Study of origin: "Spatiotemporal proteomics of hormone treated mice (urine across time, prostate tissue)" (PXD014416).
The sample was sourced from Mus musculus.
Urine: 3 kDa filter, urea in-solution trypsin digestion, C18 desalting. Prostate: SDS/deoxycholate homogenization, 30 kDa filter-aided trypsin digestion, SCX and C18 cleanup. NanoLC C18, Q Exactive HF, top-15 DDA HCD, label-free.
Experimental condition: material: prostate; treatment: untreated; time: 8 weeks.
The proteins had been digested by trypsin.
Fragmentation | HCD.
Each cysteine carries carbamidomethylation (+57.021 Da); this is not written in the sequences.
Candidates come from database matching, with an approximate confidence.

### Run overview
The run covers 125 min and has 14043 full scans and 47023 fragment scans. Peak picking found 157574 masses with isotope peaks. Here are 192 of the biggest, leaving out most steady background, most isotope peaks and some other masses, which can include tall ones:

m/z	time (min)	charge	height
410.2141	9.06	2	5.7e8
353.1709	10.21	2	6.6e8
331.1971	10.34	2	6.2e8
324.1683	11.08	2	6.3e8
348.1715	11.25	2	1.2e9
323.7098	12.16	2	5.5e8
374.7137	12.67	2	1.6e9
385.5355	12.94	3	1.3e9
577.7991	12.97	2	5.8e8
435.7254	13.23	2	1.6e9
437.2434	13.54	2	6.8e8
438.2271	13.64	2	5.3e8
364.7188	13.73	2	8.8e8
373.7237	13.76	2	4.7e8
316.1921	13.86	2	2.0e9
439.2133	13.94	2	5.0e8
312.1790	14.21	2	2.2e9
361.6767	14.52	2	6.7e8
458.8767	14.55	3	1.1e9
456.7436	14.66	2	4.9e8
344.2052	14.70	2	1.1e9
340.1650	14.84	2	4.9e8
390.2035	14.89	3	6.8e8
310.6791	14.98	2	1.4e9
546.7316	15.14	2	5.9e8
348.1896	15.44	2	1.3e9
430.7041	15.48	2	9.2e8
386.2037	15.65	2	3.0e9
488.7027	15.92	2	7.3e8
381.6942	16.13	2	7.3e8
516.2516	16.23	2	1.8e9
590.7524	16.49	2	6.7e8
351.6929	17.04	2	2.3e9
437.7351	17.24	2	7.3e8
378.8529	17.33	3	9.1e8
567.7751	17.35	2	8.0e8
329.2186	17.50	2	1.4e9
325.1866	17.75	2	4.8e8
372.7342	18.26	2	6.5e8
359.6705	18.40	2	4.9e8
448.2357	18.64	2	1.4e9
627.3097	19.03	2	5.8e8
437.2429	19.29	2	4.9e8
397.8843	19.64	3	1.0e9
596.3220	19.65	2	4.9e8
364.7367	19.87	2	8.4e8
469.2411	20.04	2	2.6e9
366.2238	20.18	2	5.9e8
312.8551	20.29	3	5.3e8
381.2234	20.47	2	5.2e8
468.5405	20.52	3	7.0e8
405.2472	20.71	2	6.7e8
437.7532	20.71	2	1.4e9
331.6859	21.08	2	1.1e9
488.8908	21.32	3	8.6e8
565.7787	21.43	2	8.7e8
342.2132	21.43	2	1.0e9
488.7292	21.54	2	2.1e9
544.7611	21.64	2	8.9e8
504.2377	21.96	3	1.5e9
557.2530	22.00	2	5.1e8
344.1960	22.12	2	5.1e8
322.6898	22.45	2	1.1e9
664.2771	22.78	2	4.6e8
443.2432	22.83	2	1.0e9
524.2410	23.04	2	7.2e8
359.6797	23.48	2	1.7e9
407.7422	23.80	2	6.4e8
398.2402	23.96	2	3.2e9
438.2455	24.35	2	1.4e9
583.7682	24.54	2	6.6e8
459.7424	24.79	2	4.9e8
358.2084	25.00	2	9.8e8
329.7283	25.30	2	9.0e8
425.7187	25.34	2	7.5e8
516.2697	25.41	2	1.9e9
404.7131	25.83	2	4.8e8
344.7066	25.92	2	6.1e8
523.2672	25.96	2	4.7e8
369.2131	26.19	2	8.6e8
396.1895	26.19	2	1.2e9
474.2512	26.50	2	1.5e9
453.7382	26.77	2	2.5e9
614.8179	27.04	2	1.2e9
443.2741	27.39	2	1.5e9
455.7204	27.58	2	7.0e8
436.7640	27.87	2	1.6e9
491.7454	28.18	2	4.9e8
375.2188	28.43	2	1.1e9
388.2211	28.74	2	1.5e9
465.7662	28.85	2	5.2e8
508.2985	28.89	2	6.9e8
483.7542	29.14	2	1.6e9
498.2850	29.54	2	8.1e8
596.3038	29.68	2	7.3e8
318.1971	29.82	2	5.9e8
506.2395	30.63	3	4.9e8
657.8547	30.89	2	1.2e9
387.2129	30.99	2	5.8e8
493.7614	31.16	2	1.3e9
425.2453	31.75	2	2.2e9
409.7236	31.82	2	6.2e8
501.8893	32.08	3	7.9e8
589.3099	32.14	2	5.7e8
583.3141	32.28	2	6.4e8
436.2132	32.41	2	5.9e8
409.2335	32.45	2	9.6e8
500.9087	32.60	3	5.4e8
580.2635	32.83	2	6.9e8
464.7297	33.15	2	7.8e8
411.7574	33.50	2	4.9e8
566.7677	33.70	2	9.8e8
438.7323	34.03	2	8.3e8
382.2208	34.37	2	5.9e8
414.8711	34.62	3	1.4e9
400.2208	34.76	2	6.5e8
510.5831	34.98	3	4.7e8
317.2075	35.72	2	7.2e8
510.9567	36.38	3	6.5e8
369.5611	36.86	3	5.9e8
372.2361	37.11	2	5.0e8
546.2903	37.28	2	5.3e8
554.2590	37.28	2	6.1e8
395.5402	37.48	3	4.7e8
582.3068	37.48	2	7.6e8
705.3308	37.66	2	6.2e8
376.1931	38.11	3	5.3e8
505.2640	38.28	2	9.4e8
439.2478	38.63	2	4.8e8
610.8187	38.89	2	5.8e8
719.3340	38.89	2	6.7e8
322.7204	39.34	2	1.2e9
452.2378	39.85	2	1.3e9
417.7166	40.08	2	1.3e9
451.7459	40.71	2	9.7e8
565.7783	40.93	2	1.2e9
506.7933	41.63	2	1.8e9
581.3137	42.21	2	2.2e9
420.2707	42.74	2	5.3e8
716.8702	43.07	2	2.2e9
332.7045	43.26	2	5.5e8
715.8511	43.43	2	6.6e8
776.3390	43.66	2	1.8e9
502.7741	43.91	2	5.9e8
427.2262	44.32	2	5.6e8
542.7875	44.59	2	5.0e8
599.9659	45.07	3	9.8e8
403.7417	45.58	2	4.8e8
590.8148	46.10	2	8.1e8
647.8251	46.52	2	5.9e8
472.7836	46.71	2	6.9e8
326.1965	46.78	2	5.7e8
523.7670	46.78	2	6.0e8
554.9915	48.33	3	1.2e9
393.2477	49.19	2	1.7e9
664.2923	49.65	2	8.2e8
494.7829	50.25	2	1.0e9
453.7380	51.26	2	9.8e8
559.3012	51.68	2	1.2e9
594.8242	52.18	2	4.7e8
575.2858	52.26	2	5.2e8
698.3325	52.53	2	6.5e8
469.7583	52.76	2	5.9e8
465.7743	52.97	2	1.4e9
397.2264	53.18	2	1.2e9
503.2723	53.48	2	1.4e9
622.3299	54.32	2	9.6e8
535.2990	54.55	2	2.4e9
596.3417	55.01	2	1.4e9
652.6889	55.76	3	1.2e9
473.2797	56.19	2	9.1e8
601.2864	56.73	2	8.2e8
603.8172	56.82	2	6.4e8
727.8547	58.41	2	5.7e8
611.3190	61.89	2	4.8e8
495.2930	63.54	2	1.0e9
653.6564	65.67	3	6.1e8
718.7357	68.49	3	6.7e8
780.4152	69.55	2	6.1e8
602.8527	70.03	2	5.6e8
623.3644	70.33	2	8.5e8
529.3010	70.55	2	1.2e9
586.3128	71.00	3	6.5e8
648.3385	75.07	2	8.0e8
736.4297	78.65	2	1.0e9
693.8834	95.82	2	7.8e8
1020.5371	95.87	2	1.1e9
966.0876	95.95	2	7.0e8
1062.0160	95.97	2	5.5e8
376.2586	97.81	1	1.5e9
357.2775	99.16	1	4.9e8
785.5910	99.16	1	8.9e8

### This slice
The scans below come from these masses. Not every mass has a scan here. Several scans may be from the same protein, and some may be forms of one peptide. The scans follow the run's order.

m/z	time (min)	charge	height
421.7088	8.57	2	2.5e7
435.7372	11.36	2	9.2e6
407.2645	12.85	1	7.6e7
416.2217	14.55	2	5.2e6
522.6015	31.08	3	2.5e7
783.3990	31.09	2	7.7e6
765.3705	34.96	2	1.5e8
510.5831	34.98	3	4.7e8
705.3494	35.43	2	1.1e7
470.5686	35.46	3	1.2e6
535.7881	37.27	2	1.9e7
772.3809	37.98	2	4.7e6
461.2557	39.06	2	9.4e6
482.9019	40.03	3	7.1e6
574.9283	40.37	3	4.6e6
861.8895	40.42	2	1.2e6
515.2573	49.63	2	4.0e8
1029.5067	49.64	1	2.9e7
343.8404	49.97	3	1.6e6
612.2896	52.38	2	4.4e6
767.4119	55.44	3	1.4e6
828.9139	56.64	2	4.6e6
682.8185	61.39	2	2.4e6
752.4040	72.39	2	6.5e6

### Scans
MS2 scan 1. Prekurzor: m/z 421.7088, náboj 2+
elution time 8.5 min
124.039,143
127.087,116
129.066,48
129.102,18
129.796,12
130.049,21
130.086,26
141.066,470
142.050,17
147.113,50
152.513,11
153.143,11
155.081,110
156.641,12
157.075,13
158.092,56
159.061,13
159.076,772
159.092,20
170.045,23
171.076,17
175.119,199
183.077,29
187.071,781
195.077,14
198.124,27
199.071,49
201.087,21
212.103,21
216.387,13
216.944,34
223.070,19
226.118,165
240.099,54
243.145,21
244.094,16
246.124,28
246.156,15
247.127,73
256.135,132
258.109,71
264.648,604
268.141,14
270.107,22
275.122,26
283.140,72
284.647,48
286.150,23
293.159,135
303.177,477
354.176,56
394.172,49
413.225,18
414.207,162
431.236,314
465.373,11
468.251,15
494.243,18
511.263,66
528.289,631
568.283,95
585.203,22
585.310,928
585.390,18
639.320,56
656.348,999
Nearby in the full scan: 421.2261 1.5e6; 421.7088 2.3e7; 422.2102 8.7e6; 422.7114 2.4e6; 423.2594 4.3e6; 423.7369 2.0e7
Interpreted peaks:
175.12	y1
246.16	y2
303.18	y3
431.24	y4
528.29	y5
264.65	y5²⁺
585.31	y6
293.16	y6²⁺
656.35	y7
187.07	b2
258.11	b3
158.09	y1-NH3
286.15	y3-NH3
413.23	y4-H2O
414.21	y4-NH3
511.26	y5-NH3
256.14	y5-NH3²⁺
568.28	y6-NH3
284.65	y6-NH3²⁺
639.32	y7-NH3
240.10	b3-H2O
394.17	b5-H2O
159.08	a2
127.09	GP-CO internal
129.07	AG internal
155.08	GP internal
183.08	EA-H2O internal
198.12	PQ-CO internal
201.09	EA internal
226.12	PQ internal
283.14	GPQ internal
354.18	AGPQ internal
Interpretation: GEAGPQGAR
Confidence in the match: near certain, 99%
From: Collagen alpha-1(I) chain (Col1a1, P11087)

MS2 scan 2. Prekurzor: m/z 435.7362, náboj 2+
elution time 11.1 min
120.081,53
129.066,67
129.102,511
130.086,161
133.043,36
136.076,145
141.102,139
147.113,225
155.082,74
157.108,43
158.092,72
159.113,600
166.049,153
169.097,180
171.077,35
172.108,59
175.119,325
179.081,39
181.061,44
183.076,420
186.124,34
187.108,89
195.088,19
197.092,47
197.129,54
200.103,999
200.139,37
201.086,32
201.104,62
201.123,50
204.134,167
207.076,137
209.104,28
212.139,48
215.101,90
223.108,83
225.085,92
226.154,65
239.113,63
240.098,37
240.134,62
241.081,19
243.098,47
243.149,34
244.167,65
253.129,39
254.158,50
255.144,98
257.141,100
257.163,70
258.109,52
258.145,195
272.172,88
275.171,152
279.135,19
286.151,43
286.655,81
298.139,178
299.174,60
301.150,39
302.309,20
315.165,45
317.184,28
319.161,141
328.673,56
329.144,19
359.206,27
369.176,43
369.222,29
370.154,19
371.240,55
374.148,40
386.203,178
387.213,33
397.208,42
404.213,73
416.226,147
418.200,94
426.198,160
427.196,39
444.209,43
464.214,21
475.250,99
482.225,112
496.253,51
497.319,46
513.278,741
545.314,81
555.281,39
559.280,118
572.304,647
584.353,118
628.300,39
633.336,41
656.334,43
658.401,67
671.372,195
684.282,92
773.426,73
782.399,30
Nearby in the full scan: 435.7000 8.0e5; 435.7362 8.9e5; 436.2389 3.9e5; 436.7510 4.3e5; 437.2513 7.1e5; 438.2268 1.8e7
Interpreted peaks:
147.11	y1
275.17	y2
404.21	y3
475.25	y4
572.30	y5
286.66	y5²⁺
671.37	y6
200.10	b2
299.17	b3
129.10	y1-H2O
130.09	y1-NH3
257.16	y2-H2O
258.15	y2-NH3
386.20	y3-H2O
555.28	y5-NH3
782.40	y7-NH3
183.08	b2-NH3
172.11	a2
298.14	PAE internal
329.14	AEQ internal
397.21	VPAE internal
426.20	PAEQ internal
201.10	b2 isotope
Interpretation: AQVPAEQK
Confidence in the match: near certain, 99%
From: Sulfite oxidase, mitochondrial (Suox, Q8R086)

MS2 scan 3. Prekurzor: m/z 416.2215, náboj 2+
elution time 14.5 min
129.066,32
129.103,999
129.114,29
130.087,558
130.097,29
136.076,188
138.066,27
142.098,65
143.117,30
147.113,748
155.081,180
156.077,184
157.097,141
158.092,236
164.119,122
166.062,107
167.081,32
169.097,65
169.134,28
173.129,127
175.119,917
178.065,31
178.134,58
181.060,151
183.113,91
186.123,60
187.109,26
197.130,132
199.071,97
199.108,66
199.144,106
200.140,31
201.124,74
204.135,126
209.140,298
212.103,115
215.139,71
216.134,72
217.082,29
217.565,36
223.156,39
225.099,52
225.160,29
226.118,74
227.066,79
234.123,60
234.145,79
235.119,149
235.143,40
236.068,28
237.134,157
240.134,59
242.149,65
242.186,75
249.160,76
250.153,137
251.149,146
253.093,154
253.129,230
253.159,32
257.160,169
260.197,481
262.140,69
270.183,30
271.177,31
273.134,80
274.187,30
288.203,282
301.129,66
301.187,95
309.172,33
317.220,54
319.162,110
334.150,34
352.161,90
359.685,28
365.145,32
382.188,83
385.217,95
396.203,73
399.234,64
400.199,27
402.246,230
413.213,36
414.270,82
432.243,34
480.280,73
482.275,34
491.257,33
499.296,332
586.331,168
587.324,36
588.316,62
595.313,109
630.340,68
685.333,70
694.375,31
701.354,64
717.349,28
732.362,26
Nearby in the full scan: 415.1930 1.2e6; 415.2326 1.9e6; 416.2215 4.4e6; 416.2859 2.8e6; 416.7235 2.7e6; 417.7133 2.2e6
Interpreted peaks:
147.11	y1
262.14	y2
319.16	y3
432.24	y4
595.31	y5
694.38	y6
237.13	b2
400.20	b3
685.33	b6
129.10	y1-H2O
130.09	y1-NH3
382.19	b3-H2O
209.14	a2
136.08	immonium Y
Interpretation: HVYLGDK
Confidence in the match: near certain, 99%
From: Integrin alpha-5 (Itga5, P11688)

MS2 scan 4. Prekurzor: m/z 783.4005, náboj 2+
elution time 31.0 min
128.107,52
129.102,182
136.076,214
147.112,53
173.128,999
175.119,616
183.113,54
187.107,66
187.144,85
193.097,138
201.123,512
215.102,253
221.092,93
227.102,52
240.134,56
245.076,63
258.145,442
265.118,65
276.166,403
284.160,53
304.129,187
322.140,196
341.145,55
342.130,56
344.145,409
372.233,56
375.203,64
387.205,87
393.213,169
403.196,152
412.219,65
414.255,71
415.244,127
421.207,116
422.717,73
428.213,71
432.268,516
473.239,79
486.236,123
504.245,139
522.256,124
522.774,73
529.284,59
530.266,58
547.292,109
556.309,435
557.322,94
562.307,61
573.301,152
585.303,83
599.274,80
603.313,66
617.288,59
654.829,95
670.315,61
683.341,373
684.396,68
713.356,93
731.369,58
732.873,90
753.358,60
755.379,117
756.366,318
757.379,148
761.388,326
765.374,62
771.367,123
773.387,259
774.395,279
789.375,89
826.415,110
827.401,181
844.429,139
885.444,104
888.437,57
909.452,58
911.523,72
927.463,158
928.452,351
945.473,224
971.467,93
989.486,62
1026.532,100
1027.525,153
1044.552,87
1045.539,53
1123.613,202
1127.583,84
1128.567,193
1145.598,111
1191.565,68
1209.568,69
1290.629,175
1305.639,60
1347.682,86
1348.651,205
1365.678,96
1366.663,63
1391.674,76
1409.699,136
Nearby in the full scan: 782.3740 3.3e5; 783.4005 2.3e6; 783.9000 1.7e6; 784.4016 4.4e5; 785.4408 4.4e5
Interpreted peaks:
175.12	y1
432.27	y3
547.29	y4
773.39	y6
844.43	y7
422.72	y7²⁺
945.47	y8
473.24	y8²⁺
1044.55	y9
522.77	y9²⁺
1145.60	y10
573.30	y10²⁺
654.83	y11²⁺
1365.68	y12
683.34	y12²⁺
732.87	y13²⁺
201.12	b2
258.15	b3
421.21	b4
522.26	b5
1391.67	b13
414.26	y3-H2O
415.24	y3-NH3
529.28	y4-H2O
530.27	y4-NH3
755.38	y6-H2O
756.37	y6-NH3
826.42	y7-H2O
827.40	y7-NH3
927.46	y8-H2O
928.45	y8-NH3
1026.53	y9-H2O
1027.53	y9-NH3
1127.58	y10-H2O
1128.57	y10-NH3
1290.63	y11-H2O
1347.68	y12-H2O
1348.65	y12-NH3
183.11	b2-H2O
240.13	b3-H2O
403.20	b4-H2O
504.25	b5-H2O
603.31	b6-H2O
173.13	a2
393.21	a4
774.40	prec-H2O²⁺
193.10	GY-CO internal
221.09	GY internal
227.10	PE internal
245.08	ED internal
265.12	YT internal
304.13	GYT-H2O internal
322.14	GYT internal
342.13	PED internal
599.27	PEDTR internal
136.08	immonium Y
Interpretation: TVGYTVTAPEDTRR
Confidence in the match: very likely, 95%
From: Phosphomannomutase 2 (Pmm2, Q9Z2M7)

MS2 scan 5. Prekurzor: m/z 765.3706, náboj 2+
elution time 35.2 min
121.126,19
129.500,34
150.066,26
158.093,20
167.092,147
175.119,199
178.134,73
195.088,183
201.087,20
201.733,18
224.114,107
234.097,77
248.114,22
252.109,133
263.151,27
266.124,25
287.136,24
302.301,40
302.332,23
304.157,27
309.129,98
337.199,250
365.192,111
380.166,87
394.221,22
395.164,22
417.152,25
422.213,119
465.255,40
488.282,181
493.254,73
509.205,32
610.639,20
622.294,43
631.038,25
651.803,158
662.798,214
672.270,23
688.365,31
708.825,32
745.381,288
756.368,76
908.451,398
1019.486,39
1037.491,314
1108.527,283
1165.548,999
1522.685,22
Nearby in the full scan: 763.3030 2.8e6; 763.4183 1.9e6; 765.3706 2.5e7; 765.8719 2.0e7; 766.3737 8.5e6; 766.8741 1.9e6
Interpreted peaks:
175.12	y1
304.16	y2
488.28	y4
688.37	y6
745.38	y7
908.45	y8
1037.49	y9
1108.53	y10
1165.55	y11
651.80	y12²⁺
708.83	y14²⁺
365.19	b4
422.21	b5
493.25	b6
622.29	b7
158.09	y1-NH3
287.14	y2-NH3
1019.49	y9-H2O
337.20	a4
394.22	a5
465.26	a6
756.37	prec-H2O²⁺
167.09	GH-CO internal
195.09	GH internal
201.09	AE internal
252.11	GGH internal
266.12	HGA internal
309.13	GGHG internal
395.16	HGAE internal
Interpretation: IGGHGAEYGAEALER
Confidence in the match: near certain, 99%
From: Hemoglobin subunit alpha (Hba, P01942) (or a close relative)

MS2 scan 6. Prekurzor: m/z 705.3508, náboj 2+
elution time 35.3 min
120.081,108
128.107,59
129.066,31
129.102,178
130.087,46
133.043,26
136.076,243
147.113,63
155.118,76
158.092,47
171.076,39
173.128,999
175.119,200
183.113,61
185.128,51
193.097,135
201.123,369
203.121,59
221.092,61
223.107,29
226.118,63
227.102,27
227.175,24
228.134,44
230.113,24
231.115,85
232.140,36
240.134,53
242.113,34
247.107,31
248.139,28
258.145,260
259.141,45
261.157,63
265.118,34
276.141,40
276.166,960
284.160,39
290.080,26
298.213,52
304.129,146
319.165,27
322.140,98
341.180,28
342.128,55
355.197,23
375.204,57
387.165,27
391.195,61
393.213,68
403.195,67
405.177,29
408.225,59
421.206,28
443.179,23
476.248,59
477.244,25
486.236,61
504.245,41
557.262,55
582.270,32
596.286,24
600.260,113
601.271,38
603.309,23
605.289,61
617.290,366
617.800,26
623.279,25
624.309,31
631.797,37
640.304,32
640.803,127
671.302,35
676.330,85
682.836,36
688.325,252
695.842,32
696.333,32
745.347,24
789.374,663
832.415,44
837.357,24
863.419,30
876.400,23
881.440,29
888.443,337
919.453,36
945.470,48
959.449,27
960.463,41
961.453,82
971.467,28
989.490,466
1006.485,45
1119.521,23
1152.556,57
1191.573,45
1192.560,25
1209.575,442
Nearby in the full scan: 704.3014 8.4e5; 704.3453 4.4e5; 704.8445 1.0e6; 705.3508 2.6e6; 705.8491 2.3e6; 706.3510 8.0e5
Relative to scan 4, the neutral mass is about 156.10 Da lighter. Recurring here: scan 4's b2, b3, b4 and y1. Moved by the same mass: that scan's y3 to 276.17 (y2 here), y4 to 391.20 (y3 here), y6 to 617.29 (y5 here), y7 to 688.33 (y6 here), y8 to 789.37 (y7 here).
Interpreted peaks:
175.12	y1
276.17	y2
391.20	y3
617.29	y5
688.33	y6
789.37	y7
888.44	y8
989.49	y9
1152.56	y10
1209.58	y11
605.29	y11²⁺
201.12	b2
258.15	b3
421.21	b4
158.09	y1-NH3
259.14	y2-NH3
600.26	y5-NH3
671.30	y6-NH3
1191.57	y11-H2O
596.29	y11-H2O²⁺
183.11	b2-H2O
240.13	b3-H2O
403.20	b4-H2O
504.25	b5-H2O
603.31	b6-H2O
173.13	a2
393.21	a4
193.10	GY-CO internal
221.09	GY internal
227.10	PE internal
247.11	YT-H2O internal
265.12	YT internal
304.13	GYT-H2O internal
322.14	GYT internal
342.13	PED internal
443.18	PEDT internal
136.08	immonium Y
Interpretation: TVGYTVTAPEDTR
Confidence in the match: near certain, 99%
From: Phosphomannomutase 2 (Pmm2, Q9Z2M7)

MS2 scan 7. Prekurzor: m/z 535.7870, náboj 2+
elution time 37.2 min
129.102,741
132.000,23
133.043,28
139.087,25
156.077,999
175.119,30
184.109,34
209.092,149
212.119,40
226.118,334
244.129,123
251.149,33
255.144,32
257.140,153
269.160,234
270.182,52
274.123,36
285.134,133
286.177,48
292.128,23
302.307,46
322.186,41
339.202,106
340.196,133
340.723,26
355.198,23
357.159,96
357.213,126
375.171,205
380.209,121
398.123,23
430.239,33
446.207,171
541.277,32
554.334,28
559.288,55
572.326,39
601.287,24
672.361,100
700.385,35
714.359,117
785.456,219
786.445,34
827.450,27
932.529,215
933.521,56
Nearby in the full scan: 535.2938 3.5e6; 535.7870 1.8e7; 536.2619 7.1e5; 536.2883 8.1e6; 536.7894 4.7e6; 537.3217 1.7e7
Interpreted peaks:
156.08	y1
269.16	y2
340.20	y3
554.33	y5
714.36	y6
827.45	y7
244.13	b2
357.21	b3
251.15	y2-H2O
322.19	y3-H2O
226.12	b2-H2O
339.20	b3-H2O
274.12	LC internal
286.18	TLA internal
357.16	LCT-H2O internal
375.17	LCT internal
446.21	CTLA internal
133.04	immonium C(cam)
Interpretation: DKLCTLALH
Confidence in the match: near certain, 99%
From: Renin-1 (Ren1, P06281)

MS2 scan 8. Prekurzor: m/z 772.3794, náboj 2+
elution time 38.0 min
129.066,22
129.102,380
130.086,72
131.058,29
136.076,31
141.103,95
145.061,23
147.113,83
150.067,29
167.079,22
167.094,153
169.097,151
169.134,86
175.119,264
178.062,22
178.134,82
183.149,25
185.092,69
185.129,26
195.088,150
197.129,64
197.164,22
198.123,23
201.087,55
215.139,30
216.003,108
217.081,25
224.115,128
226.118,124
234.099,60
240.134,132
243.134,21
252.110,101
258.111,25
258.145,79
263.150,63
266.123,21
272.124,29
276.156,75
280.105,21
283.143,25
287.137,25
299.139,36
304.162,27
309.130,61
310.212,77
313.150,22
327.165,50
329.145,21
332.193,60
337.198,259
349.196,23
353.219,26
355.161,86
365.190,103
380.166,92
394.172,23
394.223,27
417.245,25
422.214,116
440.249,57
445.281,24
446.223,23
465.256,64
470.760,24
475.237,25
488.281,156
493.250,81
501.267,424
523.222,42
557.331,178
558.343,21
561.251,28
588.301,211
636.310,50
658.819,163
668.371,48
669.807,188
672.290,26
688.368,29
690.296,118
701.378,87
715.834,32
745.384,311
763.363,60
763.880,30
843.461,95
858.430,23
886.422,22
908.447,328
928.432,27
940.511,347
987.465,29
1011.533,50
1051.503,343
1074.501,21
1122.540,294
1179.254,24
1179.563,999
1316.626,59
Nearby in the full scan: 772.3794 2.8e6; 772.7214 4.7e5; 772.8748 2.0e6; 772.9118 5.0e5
Against scan 5, this peptide measures about 14.02 Da heavier. The peaks in common include that scan's b5, b6, y1, y2, y4, y6, y7 and y8. Shifted by that mass, divided by the ion's charge: scan 5's b7 to 636.31, y9 to 1051.50, y10 to 1122.54, y11 to 1179.56, y12²⁺ to 658.82.
Interpreted peaks:
175.12	y1
304.16	y2
417.25	y3
488.28	y4
688.37	y6
745.38	y7
908.45	y8
1051.50	y9
1122.54	y10
1179.56	y11
1316.63	y12
658.82	y12²⁺
715.83	y14²⁺
365.19	b4
422.21	b5
493.25	b6
636.31	b7
287.14	y2-NH3
475.24	b6-H2O
337.20	a4
465.26	a6
252.11	GGH internal
266.12	HGA internal
272.12	GAE(+14.02) internal
309.13	GGHG internal
329.15	GAEA internal
136.08	immonium Y
Interpretation: IGGHGAE(+14.02)YGAEALER
Confidence in the match: very likely, 90%
From: Hemoglobin subunit alpha (Hba, P01942) (or a close relative)

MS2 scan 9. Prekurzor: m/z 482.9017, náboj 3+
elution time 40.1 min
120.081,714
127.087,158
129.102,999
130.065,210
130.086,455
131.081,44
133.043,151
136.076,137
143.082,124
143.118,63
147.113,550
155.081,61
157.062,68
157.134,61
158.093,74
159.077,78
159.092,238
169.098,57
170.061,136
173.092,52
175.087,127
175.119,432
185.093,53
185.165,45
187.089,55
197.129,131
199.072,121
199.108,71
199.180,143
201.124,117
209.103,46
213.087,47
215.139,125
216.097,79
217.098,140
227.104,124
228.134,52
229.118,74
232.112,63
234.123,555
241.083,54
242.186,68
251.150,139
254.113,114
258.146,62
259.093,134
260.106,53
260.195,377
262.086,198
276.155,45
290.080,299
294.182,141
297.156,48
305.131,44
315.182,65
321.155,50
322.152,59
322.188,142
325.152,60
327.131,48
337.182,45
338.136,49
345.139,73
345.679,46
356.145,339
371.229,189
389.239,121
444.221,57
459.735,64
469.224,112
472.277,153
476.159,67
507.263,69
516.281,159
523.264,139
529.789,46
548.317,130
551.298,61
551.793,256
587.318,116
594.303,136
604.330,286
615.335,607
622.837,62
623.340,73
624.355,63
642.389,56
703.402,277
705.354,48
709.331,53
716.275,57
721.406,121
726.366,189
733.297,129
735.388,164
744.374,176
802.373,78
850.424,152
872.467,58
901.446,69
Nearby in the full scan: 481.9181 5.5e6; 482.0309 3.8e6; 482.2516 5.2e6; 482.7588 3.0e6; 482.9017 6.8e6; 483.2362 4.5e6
Interpreted peaks:
147.11	y1
260.20	y2
389.24	y3
615.34	y5
744.37	y6
872.47	y7
529.79	y8²⁺
594.30	y9²⁺
260.11	b2
129.10	y1-H2O
130.09	y1-NH3
242.19	y2-H2O
371.23	y3-H2O
726.37	y6-H2O
232.11	a2
338.14	EPE-H2O internal
356.15	EPE internal
444.22	EWK internal
476.16	CEW internal
133.04	immonium C(cam)
159.09	immonium W
Interpretation: VCEWKEPEELK
Confidence in the match: near certain, 99%
From: Cysteine sulfinic acid decarboxylase (Csad, Q9DBE0)

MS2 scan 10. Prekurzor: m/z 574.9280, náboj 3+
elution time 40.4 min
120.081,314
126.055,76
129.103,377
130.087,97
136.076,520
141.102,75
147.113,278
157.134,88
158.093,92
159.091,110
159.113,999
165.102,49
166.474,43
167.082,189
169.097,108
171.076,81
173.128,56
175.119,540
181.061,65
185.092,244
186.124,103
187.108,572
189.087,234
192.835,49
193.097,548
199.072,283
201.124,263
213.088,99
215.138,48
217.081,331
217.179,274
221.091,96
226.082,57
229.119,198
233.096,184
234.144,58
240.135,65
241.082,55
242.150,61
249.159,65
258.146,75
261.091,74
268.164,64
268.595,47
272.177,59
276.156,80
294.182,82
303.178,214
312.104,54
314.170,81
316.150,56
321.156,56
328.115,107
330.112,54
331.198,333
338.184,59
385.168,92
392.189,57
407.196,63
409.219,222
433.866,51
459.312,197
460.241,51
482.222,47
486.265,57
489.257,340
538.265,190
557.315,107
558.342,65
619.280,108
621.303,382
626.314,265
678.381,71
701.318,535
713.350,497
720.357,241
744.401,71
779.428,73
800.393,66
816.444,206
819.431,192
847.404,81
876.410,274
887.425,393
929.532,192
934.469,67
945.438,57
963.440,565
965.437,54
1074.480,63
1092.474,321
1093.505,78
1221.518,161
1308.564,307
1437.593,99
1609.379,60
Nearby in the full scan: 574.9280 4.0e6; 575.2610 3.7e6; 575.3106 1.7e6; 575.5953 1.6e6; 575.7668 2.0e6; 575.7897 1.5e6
Interpreted peaks:
175.12	y1
303.18	y2
489.26	y3
626.31	y4
713.35	y5
876.41	y6
963.44	y7
482.22	y7²⁺
1092.47	y8
1221.52	y9
1308.56	y10
1437.59	y11
187.11	b2
158.09	y1-NH3
945.44	y7-H2O
1074.48	y8-H2O
169.10	b2-H2O
268.16	b3-H2O
159.11	a2
316.15	SVE internal
136.08	immonium Y
159.09	immonium W
Interpretation: VSVESEESYSHWQR
Confidence in the match: near certain, 99%
From: Sulfite oxidase, mitochondrial (Suox, Q8R086)
Likely also present: GYLDKLEPSK, 2+, precursor 575.31. Ions: y1 147.11, b2 221.09, y2 234.14, y3 331.20, y4 460.24, y7 816.44, y8 929.53

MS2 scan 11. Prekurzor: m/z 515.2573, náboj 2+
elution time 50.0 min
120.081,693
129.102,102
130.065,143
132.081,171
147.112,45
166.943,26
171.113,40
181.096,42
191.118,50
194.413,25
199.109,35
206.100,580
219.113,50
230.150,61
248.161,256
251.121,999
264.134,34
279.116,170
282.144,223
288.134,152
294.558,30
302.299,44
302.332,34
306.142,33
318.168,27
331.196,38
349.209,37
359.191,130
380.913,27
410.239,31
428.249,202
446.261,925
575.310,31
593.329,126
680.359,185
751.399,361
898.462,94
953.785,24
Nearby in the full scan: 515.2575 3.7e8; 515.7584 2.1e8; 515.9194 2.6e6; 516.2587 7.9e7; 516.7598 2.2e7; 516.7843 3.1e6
Interpreted peaks:
147.11	y1
248.16	y2
349.21	y3
446.26	y4
593.33	y5
680.36	y6
751.40	y7
898.46	y8
279.12	b2
129.10	y1-H2O
230.15	y2-H2O
331.20	y3-H2O
428.25	y4-H2O
251.12	a2
171.11	PT-CO internal
181.10	PT-H2O internal
191.12	FA-CO internal
199.11	PT internal
219.11	FA internal
288.13	FAS-H2O internal
306.14	FAS internal
120.08	immonium F
Interpretation: MFASFPTTK
Confidence in the match: near certain, 99%
From: Hemoglobin subunit alpha (Hba, P01942) (or a close relative)

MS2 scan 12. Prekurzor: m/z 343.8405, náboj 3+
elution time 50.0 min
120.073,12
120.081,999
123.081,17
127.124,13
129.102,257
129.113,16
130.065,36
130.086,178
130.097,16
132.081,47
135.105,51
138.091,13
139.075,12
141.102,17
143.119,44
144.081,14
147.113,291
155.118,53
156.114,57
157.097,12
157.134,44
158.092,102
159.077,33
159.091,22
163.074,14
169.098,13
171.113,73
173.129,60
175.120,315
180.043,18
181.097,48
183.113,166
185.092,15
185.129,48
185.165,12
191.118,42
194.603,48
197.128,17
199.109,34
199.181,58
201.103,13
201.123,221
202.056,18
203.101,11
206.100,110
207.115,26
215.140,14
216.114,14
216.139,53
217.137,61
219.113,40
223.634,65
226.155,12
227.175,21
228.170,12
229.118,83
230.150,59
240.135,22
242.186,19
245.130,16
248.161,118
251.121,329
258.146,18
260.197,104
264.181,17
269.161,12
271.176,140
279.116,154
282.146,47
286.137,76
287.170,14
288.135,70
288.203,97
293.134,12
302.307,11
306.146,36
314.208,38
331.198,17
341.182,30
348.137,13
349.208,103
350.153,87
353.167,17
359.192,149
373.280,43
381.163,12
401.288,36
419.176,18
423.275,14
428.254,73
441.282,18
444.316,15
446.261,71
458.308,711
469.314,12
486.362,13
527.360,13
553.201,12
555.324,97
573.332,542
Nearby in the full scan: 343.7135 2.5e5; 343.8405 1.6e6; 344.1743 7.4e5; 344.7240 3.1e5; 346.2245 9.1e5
The same neutral mass as scan 11, at another charge and at about the same time. The peaks in common include scan 11's b2, y1, y2, y3 and y4.
Interpreted peaks:
147.11	y1
248.16	y2
349.21	y3
446.26	y4
223.63	y4²⁺
279.12	b2
350.15	b3
129.10	y1-H2O
130.09	y1-NH3
230.15	y2-H2O
331.20	y3-H2O
428.25	y4-H2O
419.18	b4-H2O
251.12	a2
288.14	FAS-H2O internal
306.15	FAS internal
120.08	immonium F
Interpretation: MFASFPTTK
Confidence in the match: near certain, 99%
From: Hemoglobin subunit alpha (Hba, P01942) (or a close relative)

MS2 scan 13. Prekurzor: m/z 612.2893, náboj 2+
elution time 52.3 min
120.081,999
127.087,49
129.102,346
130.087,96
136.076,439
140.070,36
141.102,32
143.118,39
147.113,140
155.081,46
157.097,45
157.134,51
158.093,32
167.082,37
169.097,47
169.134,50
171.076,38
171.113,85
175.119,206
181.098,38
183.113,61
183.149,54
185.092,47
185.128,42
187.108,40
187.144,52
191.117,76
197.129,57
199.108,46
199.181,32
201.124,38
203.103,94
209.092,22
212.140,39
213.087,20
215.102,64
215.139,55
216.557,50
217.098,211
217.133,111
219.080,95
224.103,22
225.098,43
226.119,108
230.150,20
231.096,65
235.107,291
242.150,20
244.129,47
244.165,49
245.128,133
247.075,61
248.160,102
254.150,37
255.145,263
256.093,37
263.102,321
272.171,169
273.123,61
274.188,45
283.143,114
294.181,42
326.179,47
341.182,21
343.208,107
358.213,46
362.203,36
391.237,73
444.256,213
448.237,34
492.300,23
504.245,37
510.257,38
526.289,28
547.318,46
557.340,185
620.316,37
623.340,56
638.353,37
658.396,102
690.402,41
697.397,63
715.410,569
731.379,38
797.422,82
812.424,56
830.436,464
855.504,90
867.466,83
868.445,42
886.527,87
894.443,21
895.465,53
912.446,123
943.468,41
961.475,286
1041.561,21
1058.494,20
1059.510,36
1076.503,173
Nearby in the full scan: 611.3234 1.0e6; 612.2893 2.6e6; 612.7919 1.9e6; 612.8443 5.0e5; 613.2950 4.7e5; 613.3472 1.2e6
Interpreted peaks:
175.12	y1
272.17	y2
343.21	y3
444.26	y4
557.34	y5
715.41	y7
830.44	y8
961.48	y9
1076.50	y10
263.10	b2
158.09	y1-NH3
255.15	y2-NH3
326.18	y3-NH3
697.40	y7-H2O
812.42	y8-H2O
943.47	y9-H2O
1058.49	y10-H2O
235.11	a2
141.10	AP-CO internal
169.10	AP internal
187.14	TL-CO internal
197.13	TL-H2O internal
215.14	TL internal
219.08	DM-CO internal
247.08	DM internal
120.08	immonium F
Interpretation: FDMDGTLTAPR
Confidence in the match: near certain, 99%
From: Phosphomannomutase 2 (Pmm2, Q9Z2M7)

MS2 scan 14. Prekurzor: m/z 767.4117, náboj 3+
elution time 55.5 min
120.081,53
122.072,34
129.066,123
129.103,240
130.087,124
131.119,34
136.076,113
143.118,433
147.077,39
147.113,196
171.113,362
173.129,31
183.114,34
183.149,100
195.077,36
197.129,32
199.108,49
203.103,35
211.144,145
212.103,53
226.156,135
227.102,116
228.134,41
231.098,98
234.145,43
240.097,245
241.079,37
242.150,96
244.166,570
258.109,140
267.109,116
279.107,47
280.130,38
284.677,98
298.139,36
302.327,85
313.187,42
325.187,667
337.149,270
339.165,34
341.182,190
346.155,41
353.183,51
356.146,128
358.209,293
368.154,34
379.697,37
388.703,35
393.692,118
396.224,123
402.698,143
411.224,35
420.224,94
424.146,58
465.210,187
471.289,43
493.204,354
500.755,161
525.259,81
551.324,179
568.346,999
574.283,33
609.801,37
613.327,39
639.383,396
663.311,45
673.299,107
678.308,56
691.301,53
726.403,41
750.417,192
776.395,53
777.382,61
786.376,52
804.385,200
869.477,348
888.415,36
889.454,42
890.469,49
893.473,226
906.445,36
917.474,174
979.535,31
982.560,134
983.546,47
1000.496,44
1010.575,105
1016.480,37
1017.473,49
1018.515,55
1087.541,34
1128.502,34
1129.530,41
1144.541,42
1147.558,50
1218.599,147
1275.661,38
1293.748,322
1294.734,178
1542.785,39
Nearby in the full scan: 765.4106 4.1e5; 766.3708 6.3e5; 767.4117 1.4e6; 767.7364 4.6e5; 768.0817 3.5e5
Interpreted peaks: none
Interpretation: no reliable match

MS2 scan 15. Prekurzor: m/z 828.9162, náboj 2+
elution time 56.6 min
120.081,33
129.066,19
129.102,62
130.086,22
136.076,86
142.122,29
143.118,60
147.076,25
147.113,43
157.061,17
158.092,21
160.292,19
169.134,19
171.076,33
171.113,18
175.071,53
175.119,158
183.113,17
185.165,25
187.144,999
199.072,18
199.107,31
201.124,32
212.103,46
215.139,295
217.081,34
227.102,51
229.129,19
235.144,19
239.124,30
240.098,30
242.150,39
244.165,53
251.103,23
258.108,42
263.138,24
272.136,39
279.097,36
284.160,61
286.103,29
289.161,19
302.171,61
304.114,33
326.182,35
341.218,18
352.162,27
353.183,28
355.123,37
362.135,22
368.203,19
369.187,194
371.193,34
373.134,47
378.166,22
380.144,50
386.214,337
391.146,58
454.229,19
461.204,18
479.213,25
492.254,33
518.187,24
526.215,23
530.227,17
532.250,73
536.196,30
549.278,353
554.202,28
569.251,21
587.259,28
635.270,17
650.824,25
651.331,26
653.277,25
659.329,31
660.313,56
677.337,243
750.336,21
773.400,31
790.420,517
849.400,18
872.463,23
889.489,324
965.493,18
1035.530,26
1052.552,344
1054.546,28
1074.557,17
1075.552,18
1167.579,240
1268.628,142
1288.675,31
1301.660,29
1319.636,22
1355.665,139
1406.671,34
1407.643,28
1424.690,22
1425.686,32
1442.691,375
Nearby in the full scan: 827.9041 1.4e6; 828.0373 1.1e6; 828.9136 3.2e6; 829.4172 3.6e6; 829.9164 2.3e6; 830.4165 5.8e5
Interpreted peaks:
175.12	y1
289.16	y2
386.21	y3
549.28	y4
677.34	y5
790.42	y6
889.49	y7
1052.55	y8
1167.58	y9
1268.63	y10
1355.67	y11
1442.69	y12
215.14	b2
302.17	b3
158.09	y1-NH3
272.14	y2-NH3
368.20	y3-H2O
369.19	y3-NH3
532.25	y4-NH3
660.31	y5-NH3
773.40	y6-NH3
872.46	y7-NH3
1035.53	y8-NH3
1424.69	y12-H2O
284.16	b3-H2O
371.19	b4-H2O
750.34	b7-H2O
849.40	b8-H2O
187.14	a2
147.08	SS-CO internal
157.06	SS-H2O internal
175.07	SS internal
183.11	LS-H2O internal
199.07	TD-H2O internal
201.12	LS internal
212.10	PN internal
217.08	TD internal
235.14	YV-CO internal
242.15	LQ internal
251.10	DY-CO internal
263.14	YV internal
279.10	DY internal
286.10	STD-H2O internal
304.11	STD internal
341.22	VLQ internal
362.14	TDY-H2O internal
378.17	DYV internal
380.14	TDY internal
391.15	SSTD internal
479.21	TDYV internal
136.08	immonium Y
1425.69	y12-H2O isotope
Interpretation: TLSSTDYVLQYPNR
Confidence in the match: near certain, 99%
From: Renin-1 (Ren1, P06281) (or a close relative)

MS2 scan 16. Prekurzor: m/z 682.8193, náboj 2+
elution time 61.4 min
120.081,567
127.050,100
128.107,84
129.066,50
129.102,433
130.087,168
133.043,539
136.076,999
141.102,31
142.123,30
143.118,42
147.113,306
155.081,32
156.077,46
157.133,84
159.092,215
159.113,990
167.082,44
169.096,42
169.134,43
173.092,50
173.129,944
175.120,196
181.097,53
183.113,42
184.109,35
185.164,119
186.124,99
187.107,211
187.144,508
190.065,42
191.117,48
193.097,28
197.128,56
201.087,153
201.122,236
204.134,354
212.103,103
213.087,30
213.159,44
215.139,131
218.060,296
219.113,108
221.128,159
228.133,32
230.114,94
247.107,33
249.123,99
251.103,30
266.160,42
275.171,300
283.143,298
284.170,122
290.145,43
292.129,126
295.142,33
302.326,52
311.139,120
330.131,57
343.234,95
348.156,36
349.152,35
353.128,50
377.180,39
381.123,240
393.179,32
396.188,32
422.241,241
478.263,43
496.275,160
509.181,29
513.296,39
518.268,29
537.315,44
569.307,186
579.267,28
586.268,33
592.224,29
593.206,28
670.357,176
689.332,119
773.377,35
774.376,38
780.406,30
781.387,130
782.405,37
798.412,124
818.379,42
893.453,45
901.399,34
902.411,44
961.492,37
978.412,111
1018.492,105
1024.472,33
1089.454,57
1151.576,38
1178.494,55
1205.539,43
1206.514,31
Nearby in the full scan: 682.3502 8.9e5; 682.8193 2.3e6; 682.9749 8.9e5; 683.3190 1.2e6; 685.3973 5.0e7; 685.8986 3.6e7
Interpreted peaks:
147.11	y1
204.13	y2
275.17	y3
422.24	y4
569.31	y5
670.36	y6
798.41	y7
1018.49	y9
187.11	b2
129.10	y1-H2O
130.09	y1-NH3
186.12	y2-H2O
780.41	y7-H2O
781.39	y7-NH3
169.10	b2-H2O
159.11	a2
349.15	GYQ internal
377.18	QTF internal
381.12	CGY internal
393.18	YQT internal
509.18	CGYQ internal
120.08	immonium F
133.04	immonium C(cam)
136.08	immonium Y
Interpretation: SVCGYQTFFAGK
Confidence in the match: near certain, 99%
From: N-acetylglucosamine-6-sulfatase (Gns, Q8BFR4)
Likely also present: TVYFAEEVQCEGNSFHK, 3+, precursor 682.31. Ions: b2 201.12, y2 284.17, y4 518.27, y6 689.33, y7 818.38, y8 978.41, y10 1205.54

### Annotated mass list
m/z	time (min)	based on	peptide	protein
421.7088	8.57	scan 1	GEAGPQGAR	Col1a1
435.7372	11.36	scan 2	AQVPAEQK	Suox
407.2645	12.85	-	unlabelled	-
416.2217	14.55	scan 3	HVYLGDK	Itga5
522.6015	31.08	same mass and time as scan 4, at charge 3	TVGYTVTAPEDTRR	Pmm2
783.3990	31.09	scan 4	TVGYTVTAPEDTRR	Pmm2
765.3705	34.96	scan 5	IGGHGAEYGAEALER	Hba (or a close relative)
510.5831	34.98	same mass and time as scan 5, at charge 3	IGGHGAEYGAEALER	Hba (or a close relative)
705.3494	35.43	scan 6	TVGYTVTAPEDTR	Pmm2
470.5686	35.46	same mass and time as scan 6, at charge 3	TVGYTVTAPEDTR	Pmm2
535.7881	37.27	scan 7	DKLCTLALH	Ren1
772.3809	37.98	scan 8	IGGHGAE(+14.02)YGAEALER	Hba (or a close relative)
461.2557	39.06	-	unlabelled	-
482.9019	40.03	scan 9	VCEWKEPEELK	Csad
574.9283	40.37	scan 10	VSVESEESYSHWQR	Suox
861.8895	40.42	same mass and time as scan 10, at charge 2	VSVESEESYSHWQR	Suox
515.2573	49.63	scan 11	MFASFPTTK	Hba (or a close relative)
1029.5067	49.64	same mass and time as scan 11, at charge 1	MFASFPTTK	Hba (or a close relative)
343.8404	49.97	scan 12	MFASFPTTK	Hba (or a close relative)
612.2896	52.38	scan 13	FDMDGTLTAPR	Pmm2
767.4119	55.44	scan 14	unlabelled	-
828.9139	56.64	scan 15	TLSSTDYVLQYPNR	Ren1 (or a close relative)
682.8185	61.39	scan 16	SVCGYQTFFAGK	Gns
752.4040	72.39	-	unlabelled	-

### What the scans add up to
- Scans 2 and 10: 2 peptides of Sulfite oxidase, mitochondrial (Suox, Q8R086). These scans cover residues 385-398 and 496-503 of its 546 residues.
- Scans 4, 6 and 13: 3 peptides of Phosphomannomutase 2 (Pmm2, Q9Z2M7). These scans cover residues 7-17 and 222-235 of its 242 residues.
- Scans 5, 8, 11 and 12: 2 peptides of Hemoglobin subunit alpha (Hba, P01942). These scans cover residues 18-41 of its 142 residues.
- Scans 7 and 15: 2 peptides of Renin-1 (Ren1, P06281). These scans cover residues 340-353 and 355-363 of its 402 residues. 1 of the peptides could also come from a close relative.